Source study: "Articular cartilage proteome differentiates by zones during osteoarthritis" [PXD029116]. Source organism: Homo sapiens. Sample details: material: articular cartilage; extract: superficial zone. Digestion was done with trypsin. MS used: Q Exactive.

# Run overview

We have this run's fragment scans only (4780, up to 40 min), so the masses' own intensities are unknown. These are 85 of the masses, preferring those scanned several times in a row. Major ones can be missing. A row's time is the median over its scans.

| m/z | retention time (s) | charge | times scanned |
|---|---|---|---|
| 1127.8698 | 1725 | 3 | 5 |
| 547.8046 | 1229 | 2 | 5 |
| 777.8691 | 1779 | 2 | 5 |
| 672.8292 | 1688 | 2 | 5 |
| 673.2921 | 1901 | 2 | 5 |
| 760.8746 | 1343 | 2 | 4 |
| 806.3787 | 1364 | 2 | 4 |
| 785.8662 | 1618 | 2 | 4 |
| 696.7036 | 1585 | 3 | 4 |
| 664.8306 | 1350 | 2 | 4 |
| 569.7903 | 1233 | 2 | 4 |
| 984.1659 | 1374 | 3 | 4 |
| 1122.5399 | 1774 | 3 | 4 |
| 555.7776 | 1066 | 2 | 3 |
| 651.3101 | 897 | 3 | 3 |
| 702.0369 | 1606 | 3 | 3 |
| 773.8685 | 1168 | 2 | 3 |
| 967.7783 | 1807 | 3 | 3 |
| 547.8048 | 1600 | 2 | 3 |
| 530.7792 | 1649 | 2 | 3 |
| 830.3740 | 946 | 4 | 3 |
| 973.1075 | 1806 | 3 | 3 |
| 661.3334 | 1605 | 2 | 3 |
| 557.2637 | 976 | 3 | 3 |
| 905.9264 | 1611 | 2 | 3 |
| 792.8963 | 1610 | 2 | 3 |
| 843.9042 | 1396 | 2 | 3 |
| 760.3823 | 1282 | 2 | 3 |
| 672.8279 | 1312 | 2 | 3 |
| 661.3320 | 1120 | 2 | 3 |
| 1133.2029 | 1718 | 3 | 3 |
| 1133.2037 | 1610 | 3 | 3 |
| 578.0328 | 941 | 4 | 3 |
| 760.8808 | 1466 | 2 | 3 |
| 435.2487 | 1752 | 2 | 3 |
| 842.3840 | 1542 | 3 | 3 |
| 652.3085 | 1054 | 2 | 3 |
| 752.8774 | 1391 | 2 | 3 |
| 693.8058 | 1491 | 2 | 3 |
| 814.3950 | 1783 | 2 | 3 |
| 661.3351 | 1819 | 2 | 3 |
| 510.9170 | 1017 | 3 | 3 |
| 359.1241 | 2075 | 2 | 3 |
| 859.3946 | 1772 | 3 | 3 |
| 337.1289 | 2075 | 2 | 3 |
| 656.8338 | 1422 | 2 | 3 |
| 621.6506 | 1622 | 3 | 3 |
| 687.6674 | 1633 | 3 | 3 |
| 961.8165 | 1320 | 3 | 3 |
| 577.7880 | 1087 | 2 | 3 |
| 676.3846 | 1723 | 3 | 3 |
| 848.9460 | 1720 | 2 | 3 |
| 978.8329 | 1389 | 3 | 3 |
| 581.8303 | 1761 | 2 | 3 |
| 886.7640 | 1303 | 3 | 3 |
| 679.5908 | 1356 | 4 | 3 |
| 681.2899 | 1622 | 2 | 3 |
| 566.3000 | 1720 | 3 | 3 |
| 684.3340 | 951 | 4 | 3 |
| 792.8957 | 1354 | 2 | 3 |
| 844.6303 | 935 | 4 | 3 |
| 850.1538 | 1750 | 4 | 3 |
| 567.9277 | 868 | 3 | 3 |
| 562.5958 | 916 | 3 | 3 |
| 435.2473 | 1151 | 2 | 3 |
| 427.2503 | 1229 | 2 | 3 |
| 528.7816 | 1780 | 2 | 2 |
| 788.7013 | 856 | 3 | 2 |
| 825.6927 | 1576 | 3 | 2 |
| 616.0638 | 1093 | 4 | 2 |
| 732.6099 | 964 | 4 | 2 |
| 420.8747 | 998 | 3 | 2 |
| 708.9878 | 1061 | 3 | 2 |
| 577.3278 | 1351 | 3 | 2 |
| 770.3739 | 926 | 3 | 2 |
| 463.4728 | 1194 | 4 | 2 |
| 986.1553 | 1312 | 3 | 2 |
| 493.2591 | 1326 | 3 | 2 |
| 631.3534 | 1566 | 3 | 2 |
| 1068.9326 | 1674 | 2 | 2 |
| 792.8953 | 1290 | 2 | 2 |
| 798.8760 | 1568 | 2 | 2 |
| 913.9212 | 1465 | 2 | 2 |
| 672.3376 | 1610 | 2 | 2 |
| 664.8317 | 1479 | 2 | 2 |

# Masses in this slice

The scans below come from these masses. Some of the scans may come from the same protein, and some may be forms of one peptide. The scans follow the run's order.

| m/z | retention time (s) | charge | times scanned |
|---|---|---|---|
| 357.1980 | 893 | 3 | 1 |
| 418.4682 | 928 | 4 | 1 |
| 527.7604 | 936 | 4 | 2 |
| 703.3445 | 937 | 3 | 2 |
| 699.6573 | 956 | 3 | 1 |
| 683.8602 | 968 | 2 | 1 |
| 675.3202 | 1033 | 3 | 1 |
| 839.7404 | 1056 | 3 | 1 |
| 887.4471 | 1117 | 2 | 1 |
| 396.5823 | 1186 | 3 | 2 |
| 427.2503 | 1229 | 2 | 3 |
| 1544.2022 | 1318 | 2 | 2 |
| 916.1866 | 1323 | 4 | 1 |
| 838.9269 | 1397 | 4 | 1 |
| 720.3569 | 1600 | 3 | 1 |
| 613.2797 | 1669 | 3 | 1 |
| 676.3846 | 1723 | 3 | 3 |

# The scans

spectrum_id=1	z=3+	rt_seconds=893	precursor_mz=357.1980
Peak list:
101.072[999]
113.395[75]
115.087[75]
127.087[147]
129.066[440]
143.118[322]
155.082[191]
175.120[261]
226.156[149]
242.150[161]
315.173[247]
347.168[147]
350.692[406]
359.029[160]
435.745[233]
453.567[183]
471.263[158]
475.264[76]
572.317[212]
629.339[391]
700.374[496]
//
Possible sequences:
1. GAAGIAGPKGDR | 0.99
Peak annotations: y1 175.120, y3 347.168, y4 475.264, y5 572.317, y6 629.339, y6 2+ 315.173, y7 700.374, y7 2+ 350.692, y9 2+ 435.745, y10 2+ 471.263, b2 129.066, a2 101.072, int(GP-CO) 127.087, int(GP) 155.082, int(PK) 226.156, int(AGI) 242.150

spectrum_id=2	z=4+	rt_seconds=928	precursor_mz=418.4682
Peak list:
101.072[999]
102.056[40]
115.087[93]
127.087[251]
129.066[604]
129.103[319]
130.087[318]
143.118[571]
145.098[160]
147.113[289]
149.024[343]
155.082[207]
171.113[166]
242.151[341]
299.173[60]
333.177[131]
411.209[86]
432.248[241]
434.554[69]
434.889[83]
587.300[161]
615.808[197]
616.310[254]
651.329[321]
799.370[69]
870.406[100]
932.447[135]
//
Possible sequences:
1. GAAGIAGP[+15.9949]KGDRGDVGEK | 0.40
Peak annotations: y1 147.113, y3 333.177, y4 432.248, y9 932.447, y11 2+ 587.300, y12 2+ 615.808, y13 2+ 651.329, y13 3+ 434.554, b2 129.066, y1-H2O 129.103, y1-NH3 130.087, a2 101.072, int(GI-CO) 143.118, int(GI) 171.113, int(P[+15.9949]K) 242.151, int(GP[+15.9949]K) 299.173, immonium E 102.056, y13 3+ isotope 434.889, y12 2+ isotope 616.310

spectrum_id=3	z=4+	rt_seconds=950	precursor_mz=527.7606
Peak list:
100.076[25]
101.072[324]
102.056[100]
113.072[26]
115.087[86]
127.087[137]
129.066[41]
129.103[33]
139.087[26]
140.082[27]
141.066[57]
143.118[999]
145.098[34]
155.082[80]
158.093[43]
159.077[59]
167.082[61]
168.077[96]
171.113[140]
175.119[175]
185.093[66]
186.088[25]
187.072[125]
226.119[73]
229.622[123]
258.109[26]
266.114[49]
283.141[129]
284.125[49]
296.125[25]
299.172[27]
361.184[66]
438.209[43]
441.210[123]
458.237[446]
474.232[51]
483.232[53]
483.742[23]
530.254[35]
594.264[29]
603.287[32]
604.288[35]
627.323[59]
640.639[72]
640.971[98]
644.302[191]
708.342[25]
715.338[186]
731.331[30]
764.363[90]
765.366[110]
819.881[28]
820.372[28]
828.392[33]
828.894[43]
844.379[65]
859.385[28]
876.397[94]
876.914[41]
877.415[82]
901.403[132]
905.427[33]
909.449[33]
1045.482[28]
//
Possible sequences:
1. GIQGPQGP[+15.9949]RGDKGEAGEPGER | 0.65
Peak annotations: y1 175.119, y3 361.184, y4 458.237, y4 2+ 229.622, y6 644.302, y7 715.338, y8 844.379, y9 901.403, y15 2+ 764.363, y16 2+ 828.392, y17 2+ 876.914, y18 2+ 905.427, b2 171.113, b3 299.172, y1-NH3 158.093, y4-NH3 441.210, y16-NH3 2+ 819.881, a2 143.118, int(GP-CO) 127.087, int(AG) 129.066, int(GP) 155.082, int(GE-CO) 159.077, int(QG) 186.088, int(GE) 187.072, int(PQ) 226.119, int(GEA) 258.109, int(GEP-H2O) 266.114, int(QGP) 283.141, int(GEP) 284.125, int(P[+15.9949]RGDKG) 627.323, immonium Q 101.072, immonium E 102.056, y16 2+ isotope 828.894, y17 2+ isotope 877.415

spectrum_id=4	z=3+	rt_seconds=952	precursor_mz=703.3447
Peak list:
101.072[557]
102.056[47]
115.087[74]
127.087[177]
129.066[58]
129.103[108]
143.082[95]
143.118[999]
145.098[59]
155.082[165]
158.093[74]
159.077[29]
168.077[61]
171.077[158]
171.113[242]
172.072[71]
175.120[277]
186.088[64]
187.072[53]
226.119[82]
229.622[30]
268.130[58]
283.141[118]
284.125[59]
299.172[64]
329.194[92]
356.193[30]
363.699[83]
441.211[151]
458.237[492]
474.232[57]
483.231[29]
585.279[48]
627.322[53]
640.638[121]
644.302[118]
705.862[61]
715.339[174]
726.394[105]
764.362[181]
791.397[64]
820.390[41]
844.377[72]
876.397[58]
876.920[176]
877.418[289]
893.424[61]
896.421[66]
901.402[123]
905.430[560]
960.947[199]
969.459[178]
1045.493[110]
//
Possible sequences:
1. GIQGPQGP[+15.9949]RGDKGEAGEPGER | 0.50
2. GIQGP[+15.9949]QGPRGDKGEAGEPGER | 0.05
Peak annotations for the first candidate: y1 175.120, y4 458.237, y4 2+ 229.622, y6 644.302, y7 715.339, y8 844.377, y9 901.402, y15 2+ 764.362, y17 2+ 876.920, y18 2+ 905.430, y19 2+ 969.459, b2 171.113, b3 299.172, b4 356.193, y1-NH3 158.093, y4-NH3 441.211, y18-H2O 2+ 896.421, y19-NH3 2+ 960.947, a2 143.118, int(GP-CO) 127.087, int(AG) 129.066, int(GP[+15.9949]-CO) 143.082, int(GP) 155.082, int(GE-CO) 159.077, int(GP[+15.9949]) 171.077, int(QG) 186.088, int(GE) 187.072, int(PQ) 226.119, int(QGP) 283.141, int(GEP) 284.125, int(P[+15.9949]RGDKG) 627.322, immonium Q 101.072, immonium E 102.056, y17 2+ isotope 877.418

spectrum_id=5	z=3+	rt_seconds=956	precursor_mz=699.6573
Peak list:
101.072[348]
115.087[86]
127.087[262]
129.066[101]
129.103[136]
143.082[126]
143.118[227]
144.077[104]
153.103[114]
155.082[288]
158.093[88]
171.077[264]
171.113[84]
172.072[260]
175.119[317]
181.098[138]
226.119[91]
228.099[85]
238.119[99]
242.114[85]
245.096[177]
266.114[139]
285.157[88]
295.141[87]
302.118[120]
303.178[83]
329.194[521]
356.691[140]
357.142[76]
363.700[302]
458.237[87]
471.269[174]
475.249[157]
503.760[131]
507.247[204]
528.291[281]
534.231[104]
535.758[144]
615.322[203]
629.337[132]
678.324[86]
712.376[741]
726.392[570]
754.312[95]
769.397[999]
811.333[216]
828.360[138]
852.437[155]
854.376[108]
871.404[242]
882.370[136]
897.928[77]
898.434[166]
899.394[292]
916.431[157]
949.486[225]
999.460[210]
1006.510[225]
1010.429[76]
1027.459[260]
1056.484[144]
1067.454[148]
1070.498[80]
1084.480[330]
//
Possible sequences:
1. QGDRGE[+57.0215]AGAQGPM[+15.9949]GPSGPAGAR | 0.25
2. [+57.0215]-QGDRGEAGAQGPM[+15.9949]GPSGPAGAR | 0.25
3. QGD[+57.0215]RGEAGAQGPM[+15.9949]GPSGPAGAR | 0.20
Peak annotations for the first candidate: y1 175.119, y3 303.178, y5 471.269, y6 528.291, y7 615.322, y8 712.376, y8 2+ 356.691, y9 769.397, y10 916.431, y11 2+ 507.247, y12 1070.498, y12 2+ 535.758, b8 828.360, b9 899.394, b10 1027.459, b11 1084.480, y10-CH4SO 852.437, y11-CH4SO 949.486, y11-CH4SO 2+ 475.249, y12-CH4SO 1006.510, y12-CH4SO 2+ 503.760, b7-NH3 754.312, b8-NH3 811.333, b9-NH3 882.370, b10-NH3 1010.429, b11-NH3 1067.454, b11-NH3 2+ 534.231, a1 101.072, a2 158.093, a9 871.404, a10 999.460, a11 1056.484, precursor-CH4SO 3+ 678.324, int(GP-CO) 127.087, int(AG) 129.066, int(GP) 155.082, int(GPA) 226.119, int(GPS) 242.114, int(PM[+15.9949]) 245.096, int(GPM[+15.9949]) 302.118

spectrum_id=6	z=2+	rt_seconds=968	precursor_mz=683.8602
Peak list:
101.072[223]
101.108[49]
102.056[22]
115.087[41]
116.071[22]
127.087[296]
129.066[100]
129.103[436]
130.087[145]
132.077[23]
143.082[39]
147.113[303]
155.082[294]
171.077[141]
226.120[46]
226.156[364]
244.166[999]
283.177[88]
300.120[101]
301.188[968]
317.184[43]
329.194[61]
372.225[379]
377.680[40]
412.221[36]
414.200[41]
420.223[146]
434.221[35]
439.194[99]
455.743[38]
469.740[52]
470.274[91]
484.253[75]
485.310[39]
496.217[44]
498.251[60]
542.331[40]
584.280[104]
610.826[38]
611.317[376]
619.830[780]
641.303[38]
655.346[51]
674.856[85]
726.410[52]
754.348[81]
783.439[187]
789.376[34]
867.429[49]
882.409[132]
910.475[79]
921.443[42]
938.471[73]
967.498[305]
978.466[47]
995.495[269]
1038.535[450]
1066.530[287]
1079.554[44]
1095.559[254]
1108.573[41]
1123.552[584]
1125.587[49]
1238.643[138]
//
Possible sequences:
1. GAP[+15.9949]GERGPSGLAGPK | 0.75
Peak annotations: y1 147.113, y2 244.166, y3 301.188, y4 372.225, y5 485.310, y6 542.331, y8 726.410, y9 783.439, y10 2+ 470.274, y13 1238.643, y13 2+ 619.830, y14 2+ 655.346, b2 129.066, b6 584.280, b7 641.303, b10 882.409, b11 995.495, b11 2+ 498.251, b12 1066.530, b13 1123.552, y1-H2O 129.103, y1-NH3 130.087, y2-H2O 226.156, y3-H2O 283.177, y12-NH3 1108.573, y13-H2O 2+ 610.826, y13-NH3 2+ 611.317, b11-NH3 978.466, a2 101.072, a11 967.498, a12 1038.535, a13 1095.559, precursor-H2O 2+ 674.856, int(GP-CO) 127.087, int(P[+15.9949]G-CO) 143.082, int(GP) 155.082, int(P[+15.9949]G) 171.077, int(AGP) 226.120, int(P[+15.9949]GE) 300.120, immonium K 101.108, immonium E 102.056

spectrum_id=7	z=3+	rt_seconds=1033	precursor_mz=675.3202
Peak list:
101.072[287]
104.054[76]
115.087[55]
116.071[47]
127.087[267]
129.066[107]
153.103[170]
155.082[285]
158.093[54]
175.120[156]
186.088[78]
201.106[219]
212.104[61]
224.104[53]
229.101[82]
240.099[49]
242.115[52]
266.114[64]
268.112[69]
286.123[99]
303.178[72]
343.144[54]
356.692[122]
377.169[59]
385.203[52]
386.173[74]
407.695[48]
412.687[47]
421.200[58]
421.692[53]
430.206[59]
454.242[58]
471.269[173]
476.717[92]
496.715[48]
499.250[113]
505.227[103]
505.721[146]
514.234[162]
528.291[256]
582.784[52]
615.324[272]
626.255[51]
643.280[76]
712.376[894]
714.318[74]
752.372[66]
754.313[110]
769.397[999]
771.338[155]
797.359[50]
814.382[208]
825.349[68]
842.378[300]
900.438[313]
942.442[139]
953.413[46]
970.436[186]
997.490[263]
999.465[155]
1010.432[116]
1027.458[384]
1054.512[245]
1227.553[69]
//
Possible sequences:
1. QGDRGEAGAQGPMGPSGPAGAR | 0.99
Peak annotations: y1 175.120, y3 303.178, y5 471.269, y6 528.291, y7 615.324, y8 712.376, y8 2+ 356.692, y9 769.397, y9 2+ 385.203, y10 900.438, y11 997.490, y11 2+ 499.250, y12 1054.512, b2 186.088, b5 514.234, b6 643.280, b7 714.318, b8 771.338, b8 2+ 386.173, b9 842.378, b9 2+ 421.692, b10 970.436, b11 1027.458, y5-NH3 454.242, y9-NH3 752.372, y13-H2O 2+ 582.784, b6-NH3 626.255, b8-NH3 754.313, b8-H2O 2+ 377.169, b9-NH3 825.349, b9-H2O 2+ 412.687, b10-NH3 953.413, b10-H2O 2+ 476.717, b11-NH3 1010.432, b11-H2O 2+ 505.227, b11-NH3 2+ 505.721, a1 101.072, a2 158.093, a9 814.382, a10 942.442, a11 999.465, int(GP-CO) 127.087, int(AG) 129.066, int(GP) 155.082, int(PM-CO) 201.106, int(GPS-H2O) 224.104, int(PM) 229.101, int(GPS) 242.115, int(GPM) 286.123, int(GPMG) 343.144, immonium M 104.054

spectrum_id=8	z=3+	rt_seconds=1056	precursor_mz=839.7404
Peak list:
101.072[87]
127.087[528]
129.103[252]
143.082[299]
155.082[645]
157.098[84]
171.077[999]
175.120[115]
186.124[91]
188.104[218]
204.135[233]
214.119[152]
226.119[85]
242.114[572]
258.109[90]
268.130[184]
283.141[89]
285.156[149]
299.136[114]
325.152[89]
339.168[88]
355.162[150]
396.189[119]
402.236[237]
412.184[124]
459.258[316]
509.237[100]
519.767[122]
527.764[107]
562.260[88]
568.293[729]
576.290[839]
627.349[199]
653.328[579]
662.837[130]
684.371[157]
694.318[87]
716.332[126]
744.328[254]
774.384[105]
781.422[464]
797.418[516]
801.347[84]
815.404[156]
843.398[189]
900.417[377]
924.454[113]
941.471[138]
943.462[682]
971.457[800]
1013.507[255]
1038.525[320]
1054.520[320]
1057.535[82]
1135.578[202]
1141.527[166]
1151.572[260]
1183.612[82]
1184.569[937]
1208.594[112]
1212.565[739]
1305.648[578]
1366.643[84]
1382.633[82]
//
Possible sequences:
1. GDRGETGAVGAP[+15.9949]GAPGPP[+15.9949]GSP[+15.9949]GPAGPTGK | 0.40
2. GDRGETGAVGAP[+15.9949]GAP[+15.9949]GPPGSP[+15.9949]GPAGPTGK | 0.25
3. GDRGETGAVGAP[+15.9949]GAPGP[+15.9949]PGSP[+15.9949]GPAGPTGK | 0.05
Peak annotations for the first candidate: y2 204.135, y4 402.236, y5 459.258, y7 627.349, y8 684.371, y9 797.418, y11 941.471, y12 1054.520, y12 2+ 527.764, y13 1151.572, y13 2+ 576.290, y14 1208.594, y15 1305.648, y15 2+ 653.328, b8 744.328, b9 843.398, b10 900.417, b11 971.457, b13 1141.527, b14 1212.565, b16 1366.643, y1-H2O 129.103, y2-H2O 186.124, y11-NH3 924.454, b13-H2O 2+ 562.260, a8 716.332, a9 815.404, a11 943.462, a14 1184.569, int(PG-CO) 127.087, int(P[+15.9949]G-CO) 143.082, int(PG) 155.082, int(VG) 157.098, int(P[+15.9949]G) 171.077, int(GAP) 226.119, int(GAP[+15.9949]) 242.114, int(P[+15.9949]GS) 258.109, int(GPP[+15.9949]) 268.130, int(GAPG) 283.141, int(GAVG) 285.156, int(GAP[+15.9949]G) 299.136, int(GPP[+15.9949]G) 325.152, int(P[+15.9949]GAP) 339.168, int(PP[+15.9949]GS) 355.162, int(P[+15.9949]GAPG) 396.189, int(PGPP[+15.9949]GS) 509.237

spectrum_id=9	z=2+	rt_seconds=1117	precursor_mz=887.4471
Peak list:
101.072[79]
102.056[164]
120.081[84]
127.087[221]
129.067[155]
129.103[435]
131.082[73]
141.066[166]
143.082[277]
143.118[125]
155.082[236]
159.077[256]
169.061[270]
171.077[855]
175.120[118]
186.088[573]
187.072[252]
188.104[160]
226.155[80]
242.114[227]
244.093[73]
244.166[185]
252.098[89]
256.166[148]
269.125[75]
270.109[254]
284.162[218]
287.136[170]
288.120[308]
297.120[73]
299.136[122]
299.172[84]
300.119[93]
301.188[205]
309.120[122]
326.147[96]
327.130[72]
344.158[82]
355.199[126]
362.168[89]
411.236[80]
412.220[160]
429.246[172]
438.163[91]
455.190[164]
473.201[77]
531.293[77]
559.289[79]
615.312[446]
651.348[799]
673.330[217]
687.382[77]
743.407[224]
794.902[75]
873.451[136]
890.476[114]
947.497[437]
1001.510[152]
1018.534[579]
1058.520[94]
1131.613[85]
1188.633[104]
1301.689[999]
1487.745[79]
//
Possible sequences:
1. GQTGEP[+15.9949]GIAGFKGEQGPK | 0.90
Peak annotations: y2 244.166, y3 301.188, y4 429.246, y6 615.312, y7 743.407, y8 890.476, y9 947.497, y10 1018.534, y11 1131.613, y12 1188.633, y13 1301.689, y13 2+ 651.348, y15 1487.745, y16 2+ 794.902, b2 186.088, b3 287.136, b4 344.158, b5 473.201, b14 2+ 673.330, y1-H2O 129.103, y2-H2O 226.155, y3-NH3 284.162, y4-H2O 411.236, y4-NH3 412.220, y8-NH3 873.451, y10-NH3 1001.510, b2-NH3 169.061, b3-H2O 269.125, b3-NH3 270.109, b4-H2O 326.147, b4-NH3 327.130, b5-H2O 455.190, int(GP-CO) 127.087, int(AG) 129.067, int(TG-CO) 131.082, int(TG-H2O) 141.066, int(P[+15.9949]G-CO) 143.082, int(GP) 155.082, int(TG) 159.077, int(P[+15.9949]G) 171.077, int(GE) 187.072, int(TGE) 288.120, int(GIAG) 299.172, int(GEP[+15.9949]) 300.119, int(P[+15.9949]GIA) 355.199, int(P[+15.9949]GIAGF) 559.289, immonium Q 101.072, immonium E 102.056, immonium F 120.081

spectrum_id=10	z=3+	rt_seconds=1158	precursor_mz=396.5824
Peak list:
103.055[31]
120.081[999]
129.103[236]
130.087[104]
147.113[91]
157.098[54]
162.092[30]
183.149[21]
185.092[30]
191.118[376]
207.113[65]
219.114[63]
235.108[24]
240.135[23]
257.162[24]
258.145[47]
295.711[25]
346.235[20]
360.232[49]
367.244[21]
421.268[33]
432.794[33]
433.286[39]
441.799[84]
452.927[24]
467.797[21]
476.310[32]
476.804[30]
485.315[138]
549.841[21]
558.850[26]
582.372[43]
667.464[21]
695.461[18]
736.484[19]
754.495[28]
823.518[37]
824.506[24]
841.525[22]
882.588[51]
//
Possible sequences:
1. AFSPLRKLQK | 0.90
Peak annotations: y1 147.113, y7 882.588, y7 2+ 441.799, y8 2+ 485.315, y9 2+ 558.850, b2 219.114, y1-H2O 129.103, y1-NH3 130.087, y2-H2O 257.162, y2-NH3 258.145, y7-NH3 2+ 433.286, y8-H2O 2+ 476.310, y8-NH3 2+ 476.804, y9-H2O 2+ 549.841, a2 191.118, int(SP-CO) 157.098, int(SP) 185.092, int(FS-CO) 207.113, int(FS) 235.108, int(PLR) 367.244, int(PLRKLQ) 736.484, immonium F 120.081

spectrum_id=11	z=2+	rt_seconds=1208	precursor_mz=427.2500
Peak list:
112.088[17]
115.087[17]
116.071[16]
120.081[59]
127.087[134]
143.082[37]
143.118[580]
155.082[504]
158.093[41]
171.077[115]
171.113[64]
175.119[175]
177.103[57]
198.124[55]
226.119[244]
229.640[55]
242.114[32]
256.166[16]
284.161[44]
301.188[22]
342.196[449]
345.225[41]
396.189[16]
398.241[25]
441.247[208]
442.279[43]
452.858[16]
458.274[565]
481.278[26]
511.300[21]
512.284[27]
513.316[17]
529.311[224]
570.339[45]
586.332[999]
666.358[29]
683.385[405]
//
Possible sequences:
1. GLPGAP[+15.9949]GLR | 0.75
Peak annotations: y1 175.119, y3 345.225, y4 458.274, y4 2+ 229.640, y5 529.311, y6 586.332, y7 683.385, y7 2+ 342.196, b2 171.113, y1-NH3 158.093, y4-NH3 441.247, y5-NH3 512.284, y7-NH3 666.358, a2 143.118, int(PG-CO) 127.087, int(P[+15.9949]G-CO) 143.082, int(PG) 155.082, int(P[+15.9949]G) 171.077, int(PGA) 226.119, int(GAP[+15.9949]) 242.114, int(P[+15.9949]GL) 284.161, int(PGAP[+15.9949]G) 396.189, immonium R-NH3 112.088

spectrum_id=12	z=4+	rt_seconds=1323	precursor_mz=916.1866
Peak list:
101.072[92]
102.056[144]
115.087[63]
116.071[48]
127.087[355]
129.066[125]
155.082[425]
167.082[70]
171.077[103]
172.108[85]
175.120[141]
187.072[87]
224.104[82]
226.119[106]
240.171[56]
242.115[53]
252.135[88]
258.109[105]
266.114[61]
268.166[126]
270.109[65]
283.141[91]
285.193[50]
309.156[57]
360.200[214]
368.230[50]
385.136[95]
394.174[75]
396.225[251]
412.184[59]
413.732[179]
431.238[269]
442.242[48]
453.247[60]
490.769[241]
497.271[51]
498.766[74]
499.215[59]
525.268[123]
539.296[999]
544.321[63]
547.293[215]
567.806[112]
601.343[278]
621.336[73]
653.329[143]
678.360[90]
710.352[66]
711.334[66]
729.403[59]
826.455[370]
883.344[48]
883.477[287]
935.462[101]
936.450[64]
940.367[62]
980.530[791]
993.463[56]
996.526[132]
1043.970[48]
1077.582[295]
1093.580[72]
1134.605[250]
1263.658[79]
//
Possible sequences:
1. AGEPGLQGPAGPP[+15.9949]GEKGEPGDDGPSGAEGPPGPQGLAGQR | 0.35
2. AGEPGLQGPAGPPGEKGEP[+15.9949]GDDGPSGAEGPPGPQGLAGQR | 0.35
Peak annotations for the first candidate: y1 175.120, y3 360.200, y4 431.238, y5 544.321, y6 601.343, y7 729.403, y8 826.455, y8 2+ 413.732, y9 883.477, y9 2+ 442.242, y10 980.530, y10 2+ 490.769, y11 1077.582, y11 2+ 539.296, y12 1134.605, y12 2+ 567.806, y13 1263.658, b2 129.066, b3 258.109, b5 412.184, b6 525.268, b7 653.329, b8 710.352, b11 935.462, b23 2+ 1043.970, b5-H2O 394.174, a2 101.072, a6 497.271, int(PG-CO) 127.087, int(PG) 155.082, int(P[+15.9949]G) 171.077, int(GE) 187.072, int(GPS-H2O) 224.104, int(PQ) 226.119, int(GPS) 242.115, int(GPP) 252.135, int(PGL) 268.166, int(PGD) 270.109, int(QGP) 283.141, int(GPPG) 309.156, int(PGDD) 385.136, int(PGLQ) 396.225, int(PGLQG) 453.247, int(PSGAEG) 499.215, immonium E 102.056

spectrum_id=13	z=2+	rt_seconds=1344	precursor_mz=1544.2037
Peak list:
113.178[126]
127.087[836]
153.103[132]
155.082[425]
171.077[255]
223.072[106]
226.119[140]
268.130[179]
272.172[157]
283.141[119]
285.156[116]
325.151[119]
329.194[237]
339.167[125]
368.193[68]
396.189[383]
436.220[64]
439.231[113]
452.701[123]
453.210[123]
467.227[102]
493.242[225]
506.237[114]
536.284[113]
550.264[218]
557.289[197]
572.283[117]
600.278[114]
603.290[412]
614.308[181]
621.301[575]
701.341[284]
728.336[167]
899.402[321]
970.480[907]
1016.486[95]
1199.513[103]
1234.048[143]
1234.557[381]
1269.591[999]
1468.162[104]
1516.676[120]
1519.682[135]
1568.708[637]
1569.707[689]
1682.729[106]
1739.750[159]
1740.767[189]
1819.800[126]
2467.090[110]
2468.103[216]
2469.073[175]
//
Possible sequences:
1. GPP[+15.9949]GPAGAP[+15.9949]GPQGFQGNP[+15.9949]GEP[+15.9949]GEP[+15.9949]GVSGPMGPR | 0.60
2. GP[+15.9949]PGPAGAP[+15.9949]GPQGFQGNP[+15.9949]GEP[+15.9949]GEP[+15.9949]GVSGPMGPR | 0.05
Peak annotations for the first candidate: y2 272.172, y3 329.194, y5 557.289, y6 614.308, y7 701.341, y10 970.480, y13 1269.591, y16 1568.708, y25 2467.090, y25 2+ 1234.048, b2 155.082, b3 268.130, b4 325.151, b6 493.242, b7 550.264, b8 621.301, b12 1016.486, b17 1519.682, b8-H2O 603.290, a2 127.087, int(P[+15.9949]G) 171.077, int(PQ) 226.119, int(GPQ) 283.141, int(P[+15.9949]GPA) 339.167, int(P[+15.9949]GPQ) 396.189, int(PP[+15.9949]GPA) 436.220, int(P[+15.9949]GPQG) 453.210, int(P[+15.9949]GPAGA) 467.227, int(P[+15.9949]GPQGF) 600.278, y25 2+ isotope 1234.557, y16 isotope 1569.707, y25 isotope 2468.103

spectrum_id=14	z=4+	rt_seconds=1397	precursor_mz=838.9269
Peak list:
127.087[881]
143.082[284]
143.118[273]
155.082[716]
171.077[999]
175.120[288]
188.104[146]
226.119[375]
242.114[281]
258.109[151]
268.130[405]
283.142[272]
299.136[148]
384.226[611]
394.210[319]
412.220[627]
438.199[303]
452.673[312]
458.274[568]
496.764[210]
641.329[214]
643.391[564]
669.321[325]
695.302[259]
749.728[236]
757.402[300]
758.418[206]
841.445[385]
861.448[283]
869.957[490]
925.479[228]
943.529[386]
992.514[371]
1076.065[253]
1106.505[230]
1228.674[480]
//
Possible sequences:
1. GPSGLP[+15.9949]GSP[+15.9949]GPP[+15.9949]GPP[+15.9949]GIQGPAGLDGLDGKDGKP[+15.9949]GLR | 0.30
Peak annotations: y1 175.120, y4 458.274, y6 643.391, y7 758.418, y9 943.529, y12 1228.674, y15 2+ 757.402, y17 2+ 841.445, y18 2+ 869.957, y23 3+ 749.728, b2 155.082, b3 242.114, b4 299.136, b5 412.220, b8 669.321, b13 1106.505, y18-NH3 2+ 861.448, y19-NH3 2+ 925.479, b5-H2O 394.210, a2 127.087, a5 384.226, a8 641.329, int(P[+15.9949]G-CO) 143.082, int(P[+15.9949]G) 171.077, int(GPA) 226.119, int(P[+15.9949]GS) 258.109, int(P[+15.9949]GP) 268.130, int(QGP) 283.142, int(P[+15.9949]GPP[+15.9949]G) 438.199

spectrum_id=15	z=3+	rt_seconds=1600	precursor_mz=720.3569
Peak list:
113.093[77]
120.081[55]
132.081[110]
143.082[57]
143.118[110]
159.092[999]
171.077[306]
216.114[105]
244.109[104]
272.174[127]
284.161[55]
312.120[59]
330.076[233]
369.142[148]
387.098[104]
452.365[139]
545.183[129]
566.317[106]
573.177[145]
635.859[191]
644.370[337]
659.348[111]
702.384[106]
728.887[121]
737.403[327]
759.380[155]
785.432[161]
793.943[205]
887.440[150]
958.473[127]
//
Possible sequences:
1. C[+39.9949]DAGWLADGSVRYPISRPR | 0.40
Peak annotations: y2 272.174, y11 2+ 644.370, y13 2+ 737.403, y14 2+ 793.943, b3 330.076, b4 387.098, b5 573.177, y11-NH3 2+ 635.859, y13-NH3 2+ 728.887, y14-NH3 2+ 785.432, a5 545.183, int(GW-CO) 216.114, int(GW) 244.109, immonium W 159.092

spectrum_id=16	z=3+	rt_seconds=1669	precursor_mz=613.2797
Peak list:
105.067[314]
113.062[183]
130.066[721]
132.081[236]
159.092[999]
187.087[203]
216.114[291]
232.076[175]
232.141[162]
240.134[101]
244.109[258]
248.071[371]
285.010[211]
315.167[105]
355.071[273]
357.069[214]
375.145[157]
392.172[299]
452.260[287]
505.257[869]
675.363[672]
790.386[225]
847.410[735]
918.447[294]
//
Possible sequences:
1. SC[+57.0215]VC[+57.0215]AVGWAGN[+0.9840]GILC[+57.0215]GR | 0.99
Peak annotations: y2 232.141, y3 392.172, y4 505.257, y6 675.363, y7 790.386, y8 847.410, y9 918.447, b2 248.071, y3-NH3 375.145, int(GW-CO) 216.114, int(C[+57.0215]A) 232.076, int(GW) 244.109, immonium W 159.092

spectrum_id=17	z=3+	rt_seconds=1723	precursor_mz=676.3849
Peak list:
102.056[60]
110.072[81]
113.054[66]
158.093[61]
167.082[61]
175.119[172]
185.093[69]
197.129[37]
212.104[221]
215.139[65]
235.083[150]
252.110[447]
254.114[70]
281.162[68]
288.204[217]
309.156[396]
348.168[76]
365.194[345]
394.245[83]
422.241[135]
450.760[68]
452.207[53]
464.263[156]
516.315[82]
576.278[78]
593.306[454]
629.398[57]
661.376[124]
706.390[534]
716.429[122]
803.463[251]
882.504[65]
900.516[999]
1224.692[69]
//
Possible sequences:
1. NHLVEIPPNLPSSLVELR | 0.99
Peak annotations: y1 175.119, y2 288.204, y4 516.315, y5 629.398, y6 716.429, y7 803.463, y8 900.516, y8 2+ 450.760, y12 2+ 661.376, b2 252.110, b3 365.194, b4 464.263, b5 593.306, b6 706.390, y1-NH3 158.093, y8-H2O 882.504, b2-NH3 235.083, b3-NH3 348.168, b5-NH3 576.278, int(PS-H2O) 167.082, int(PS) 185.093, int(PN) 212.104, int(PPN) 309.156, int(IPPN) 422.241, immonium E 102.056, immonium H 110.072

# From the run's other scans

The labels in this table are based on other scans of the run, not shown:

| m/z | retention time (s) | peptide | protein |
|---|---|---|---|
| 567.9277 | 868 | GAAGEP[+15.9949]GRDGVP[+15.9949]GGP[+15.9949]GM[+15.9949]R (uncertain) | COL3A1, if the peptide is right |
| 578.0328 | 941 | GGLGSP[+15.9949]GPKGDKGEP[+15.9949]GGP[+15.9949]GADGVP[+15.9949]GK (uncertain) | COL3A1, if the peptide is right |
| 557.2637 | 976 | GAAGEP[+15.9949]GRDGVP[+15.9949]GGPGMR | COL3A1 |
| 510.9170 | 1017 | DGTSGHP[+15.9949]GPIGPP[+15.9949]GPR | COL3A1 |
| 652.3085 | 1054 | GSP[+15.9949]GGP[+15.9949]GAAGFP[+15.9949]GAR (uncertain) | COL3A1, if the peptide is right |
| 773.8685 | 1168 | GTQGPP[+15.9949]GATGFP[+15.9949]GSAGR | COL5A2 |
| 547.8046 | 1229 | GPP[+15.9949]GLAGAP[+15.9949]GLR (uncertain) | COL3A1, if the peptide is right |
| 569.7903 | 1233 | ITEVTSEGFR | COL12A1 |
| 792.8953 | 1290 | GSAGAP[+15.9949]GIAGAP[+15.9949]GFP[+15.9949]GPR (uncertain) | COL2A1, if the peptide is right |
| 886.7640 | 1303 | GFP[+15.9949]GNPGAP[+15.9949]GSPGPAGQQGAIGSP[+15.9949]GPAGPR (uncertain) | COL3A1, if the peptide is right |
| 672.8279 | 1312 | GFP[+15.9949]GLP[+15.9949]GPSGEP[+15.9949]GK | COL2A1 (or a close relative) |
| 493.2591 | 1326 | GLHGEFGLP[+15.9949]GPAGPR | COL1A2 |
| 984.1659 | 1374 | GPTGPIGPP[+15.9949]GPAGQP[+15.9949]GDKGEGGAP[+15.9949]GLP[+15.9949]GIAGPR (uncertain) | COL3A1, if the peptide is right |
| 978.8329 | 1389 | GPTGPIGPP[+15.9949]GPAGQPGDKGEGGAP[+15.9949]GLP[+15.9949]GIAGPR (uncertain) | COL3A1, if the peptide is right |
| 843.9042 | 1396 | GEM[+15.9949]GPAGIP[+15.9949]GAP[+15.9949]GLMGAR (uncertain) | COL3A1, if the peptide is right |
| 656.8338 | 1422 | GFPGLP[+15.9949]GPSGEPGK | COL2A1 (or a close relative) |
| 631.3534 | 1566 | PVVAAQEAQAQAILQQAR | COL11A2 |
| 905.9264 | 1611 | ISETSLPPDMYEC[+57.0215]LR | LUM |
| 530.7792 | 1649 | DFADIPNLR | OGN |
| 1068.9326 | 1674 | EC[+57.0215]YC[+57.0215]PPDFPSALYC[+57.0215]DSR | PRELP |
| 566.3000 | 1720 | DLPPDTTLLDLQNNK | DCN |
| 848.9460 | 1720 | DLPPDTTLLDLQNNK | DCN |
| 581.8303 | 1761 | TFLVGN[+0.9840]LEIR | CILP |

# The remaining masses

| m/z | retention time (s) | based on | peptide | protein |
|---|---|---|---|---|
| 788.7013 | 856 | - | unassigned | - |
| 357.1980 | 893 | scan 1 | GAAGIAGPKGDR | COL2A1 |
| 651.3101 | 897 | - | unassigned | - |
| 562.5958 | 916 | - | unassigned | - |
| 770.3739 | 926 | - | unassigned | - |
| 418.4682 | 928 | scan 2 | GAAGIAGP[+15.9949]KGDRGDVGEK (only a guess) | COL2A1, if the peptide is right |
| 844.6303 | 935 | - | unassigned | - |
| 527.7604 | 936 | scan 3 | GIQGPQGP[+15.9949]RGDKGEAGEPGER (uncertain) | COL2A1, if the peptide is right |
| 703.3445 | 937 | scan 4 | GIQGPQGP[+15.9949]RGDKGEAGEPGER (only a guess) | COL2A1, if the peptide is right |
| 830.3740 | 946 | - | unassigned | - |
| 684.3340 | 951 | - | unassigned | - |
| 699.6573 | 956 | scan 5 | QGDRGE[+57.0215]AGAQGPM[+15.9949]GPSGPAGAR (only a guess) | COL2A1, if the peptide is right |
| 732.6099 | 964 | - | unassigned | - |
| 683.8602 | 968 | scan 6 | GAP[+15.9949]GERGPSGLAGPK (uncertain) | COL2A1, if the peptide is right |
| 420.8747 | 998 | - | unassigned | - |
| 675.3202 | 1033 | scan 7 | QGDRGEAGAQGPMGPSGPAGAR | COL2A1 |
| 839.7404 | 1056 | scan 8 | GDRGETGAVGAP[+15.9949]GAPGPP[+15.9949]GSP[+15.9949]GPAGPTGK (only a guess) | COL2A1, if the peptide is right |
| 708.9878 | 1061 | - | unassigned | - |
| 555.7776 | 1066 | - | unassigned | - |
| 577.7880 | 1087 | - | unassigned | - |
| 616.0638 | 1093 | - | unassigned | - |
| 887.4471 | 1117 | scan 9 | GQTGEP[+15.9949]GIAGFKGEQGPK | COL2A1 |
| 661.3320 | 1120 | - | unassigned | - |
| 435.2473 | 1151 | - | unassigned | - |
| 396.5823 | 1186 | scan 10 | AFSPLRKLQK | BGN |
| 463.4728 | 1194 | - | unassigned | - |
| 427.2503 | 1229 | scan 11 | GLPGAP[+15.9949]GLR (uncertain) | COL2A1, if the peptide is right |
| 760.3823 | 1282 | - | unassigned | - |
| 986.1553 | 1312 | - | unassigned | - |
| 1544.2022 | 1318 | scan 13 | GPP[+15.9949]GPAGAP[+15.9949]GPQGFQGNP[+15.9949]GEP[+15.9949]GEP[+15.9949]GVSGPMGPR (uncertain) | COL2A1, if the peptide is right |
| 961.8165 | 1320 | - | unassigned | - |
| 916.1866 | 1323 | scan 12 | AGEPGLQGPAGPP[+15.9949]GEKGEPGDDGPSGAEGPPGPQGLAGQR (only a guess) | COL2A1, if the peptide is right |
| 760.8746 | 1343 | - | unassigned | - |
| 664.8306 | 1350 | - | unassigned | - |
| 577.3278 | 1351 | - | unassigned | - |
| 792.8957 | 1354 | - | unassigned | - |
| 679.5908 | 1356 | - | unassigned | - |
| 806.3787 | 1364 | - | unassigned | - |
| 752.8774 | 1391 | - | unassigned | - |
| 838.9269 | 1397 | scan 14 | GPSGLP[+15.9949]GSP[+15.9949]GPP[+15.9949]GPP[+15.9949]GIQGPAGLDGLDGKDGKP[+15.9949]GLR (only a guess) | COL16A1, if the peptide is right |
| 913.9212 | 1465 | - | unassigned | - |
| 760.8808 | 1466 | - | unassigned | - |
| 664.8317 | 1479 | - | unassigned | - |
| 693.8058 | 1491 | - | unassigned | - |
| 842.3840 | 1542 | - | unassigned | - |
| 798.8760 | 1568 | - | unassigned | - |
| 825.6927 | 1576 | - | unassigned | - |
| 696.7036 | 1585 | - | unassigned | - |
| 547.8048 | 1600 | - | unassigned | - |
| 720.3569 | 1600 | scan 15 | C[+39.9949]DAGWLADGSVRYPISRPR (only a guess) | HAPLN1, if the peptide is right |
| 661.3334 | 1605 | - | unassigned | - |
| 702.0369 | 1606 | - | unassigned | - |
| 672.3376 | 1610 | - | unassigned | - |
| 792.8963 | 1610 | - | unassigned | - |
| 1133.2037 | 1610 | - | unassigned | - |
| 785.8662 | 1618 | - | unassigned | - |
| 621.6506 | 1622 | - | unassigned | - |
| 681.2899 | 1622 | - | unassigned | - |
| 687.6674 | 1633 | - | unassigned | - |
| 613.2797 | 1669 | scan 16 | SC[+57.0215]VC[+57.0215]AVGWAGN[+0.9840]GILC[+57.0215]GR | COMP |
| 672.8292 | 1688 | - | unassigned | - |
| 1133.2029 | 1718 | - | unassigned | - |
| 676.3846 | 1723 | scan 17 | NHLVEIPPNLPSSLVELR | BGN |
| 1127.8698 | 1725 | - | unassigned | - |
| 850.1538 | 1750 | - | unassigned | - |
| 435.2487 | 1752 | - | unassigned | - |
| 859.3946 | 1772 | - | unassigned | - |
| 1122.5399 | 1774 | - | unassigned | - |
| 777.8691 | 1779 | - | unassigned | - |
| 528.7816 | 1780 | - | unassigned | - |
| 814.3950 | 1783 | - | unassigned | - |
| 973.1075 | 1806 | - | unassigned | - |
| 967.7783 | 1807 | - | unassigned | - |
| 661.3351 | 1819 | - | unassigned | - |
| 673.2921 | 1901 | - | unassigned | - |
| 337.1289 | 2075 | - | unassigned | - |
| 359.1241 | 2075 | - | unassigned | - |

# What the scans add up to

- Scans 1, 7 and 9: 3 peptides of Collagen alpha-1(II) chain (COL2A1, P02458). These scans cover residues 453-470, 756-767 and 1085-1106 of its 1487 residues. Scans 2, 3, 4, 5, 6, 8, 11, 12 and 13 may belong here too.
- Scans 10 and 17: 2 peptides of Biglycan (BGN, P21810). These scans cover residues 133-142 and 148-165 of its 368 residues.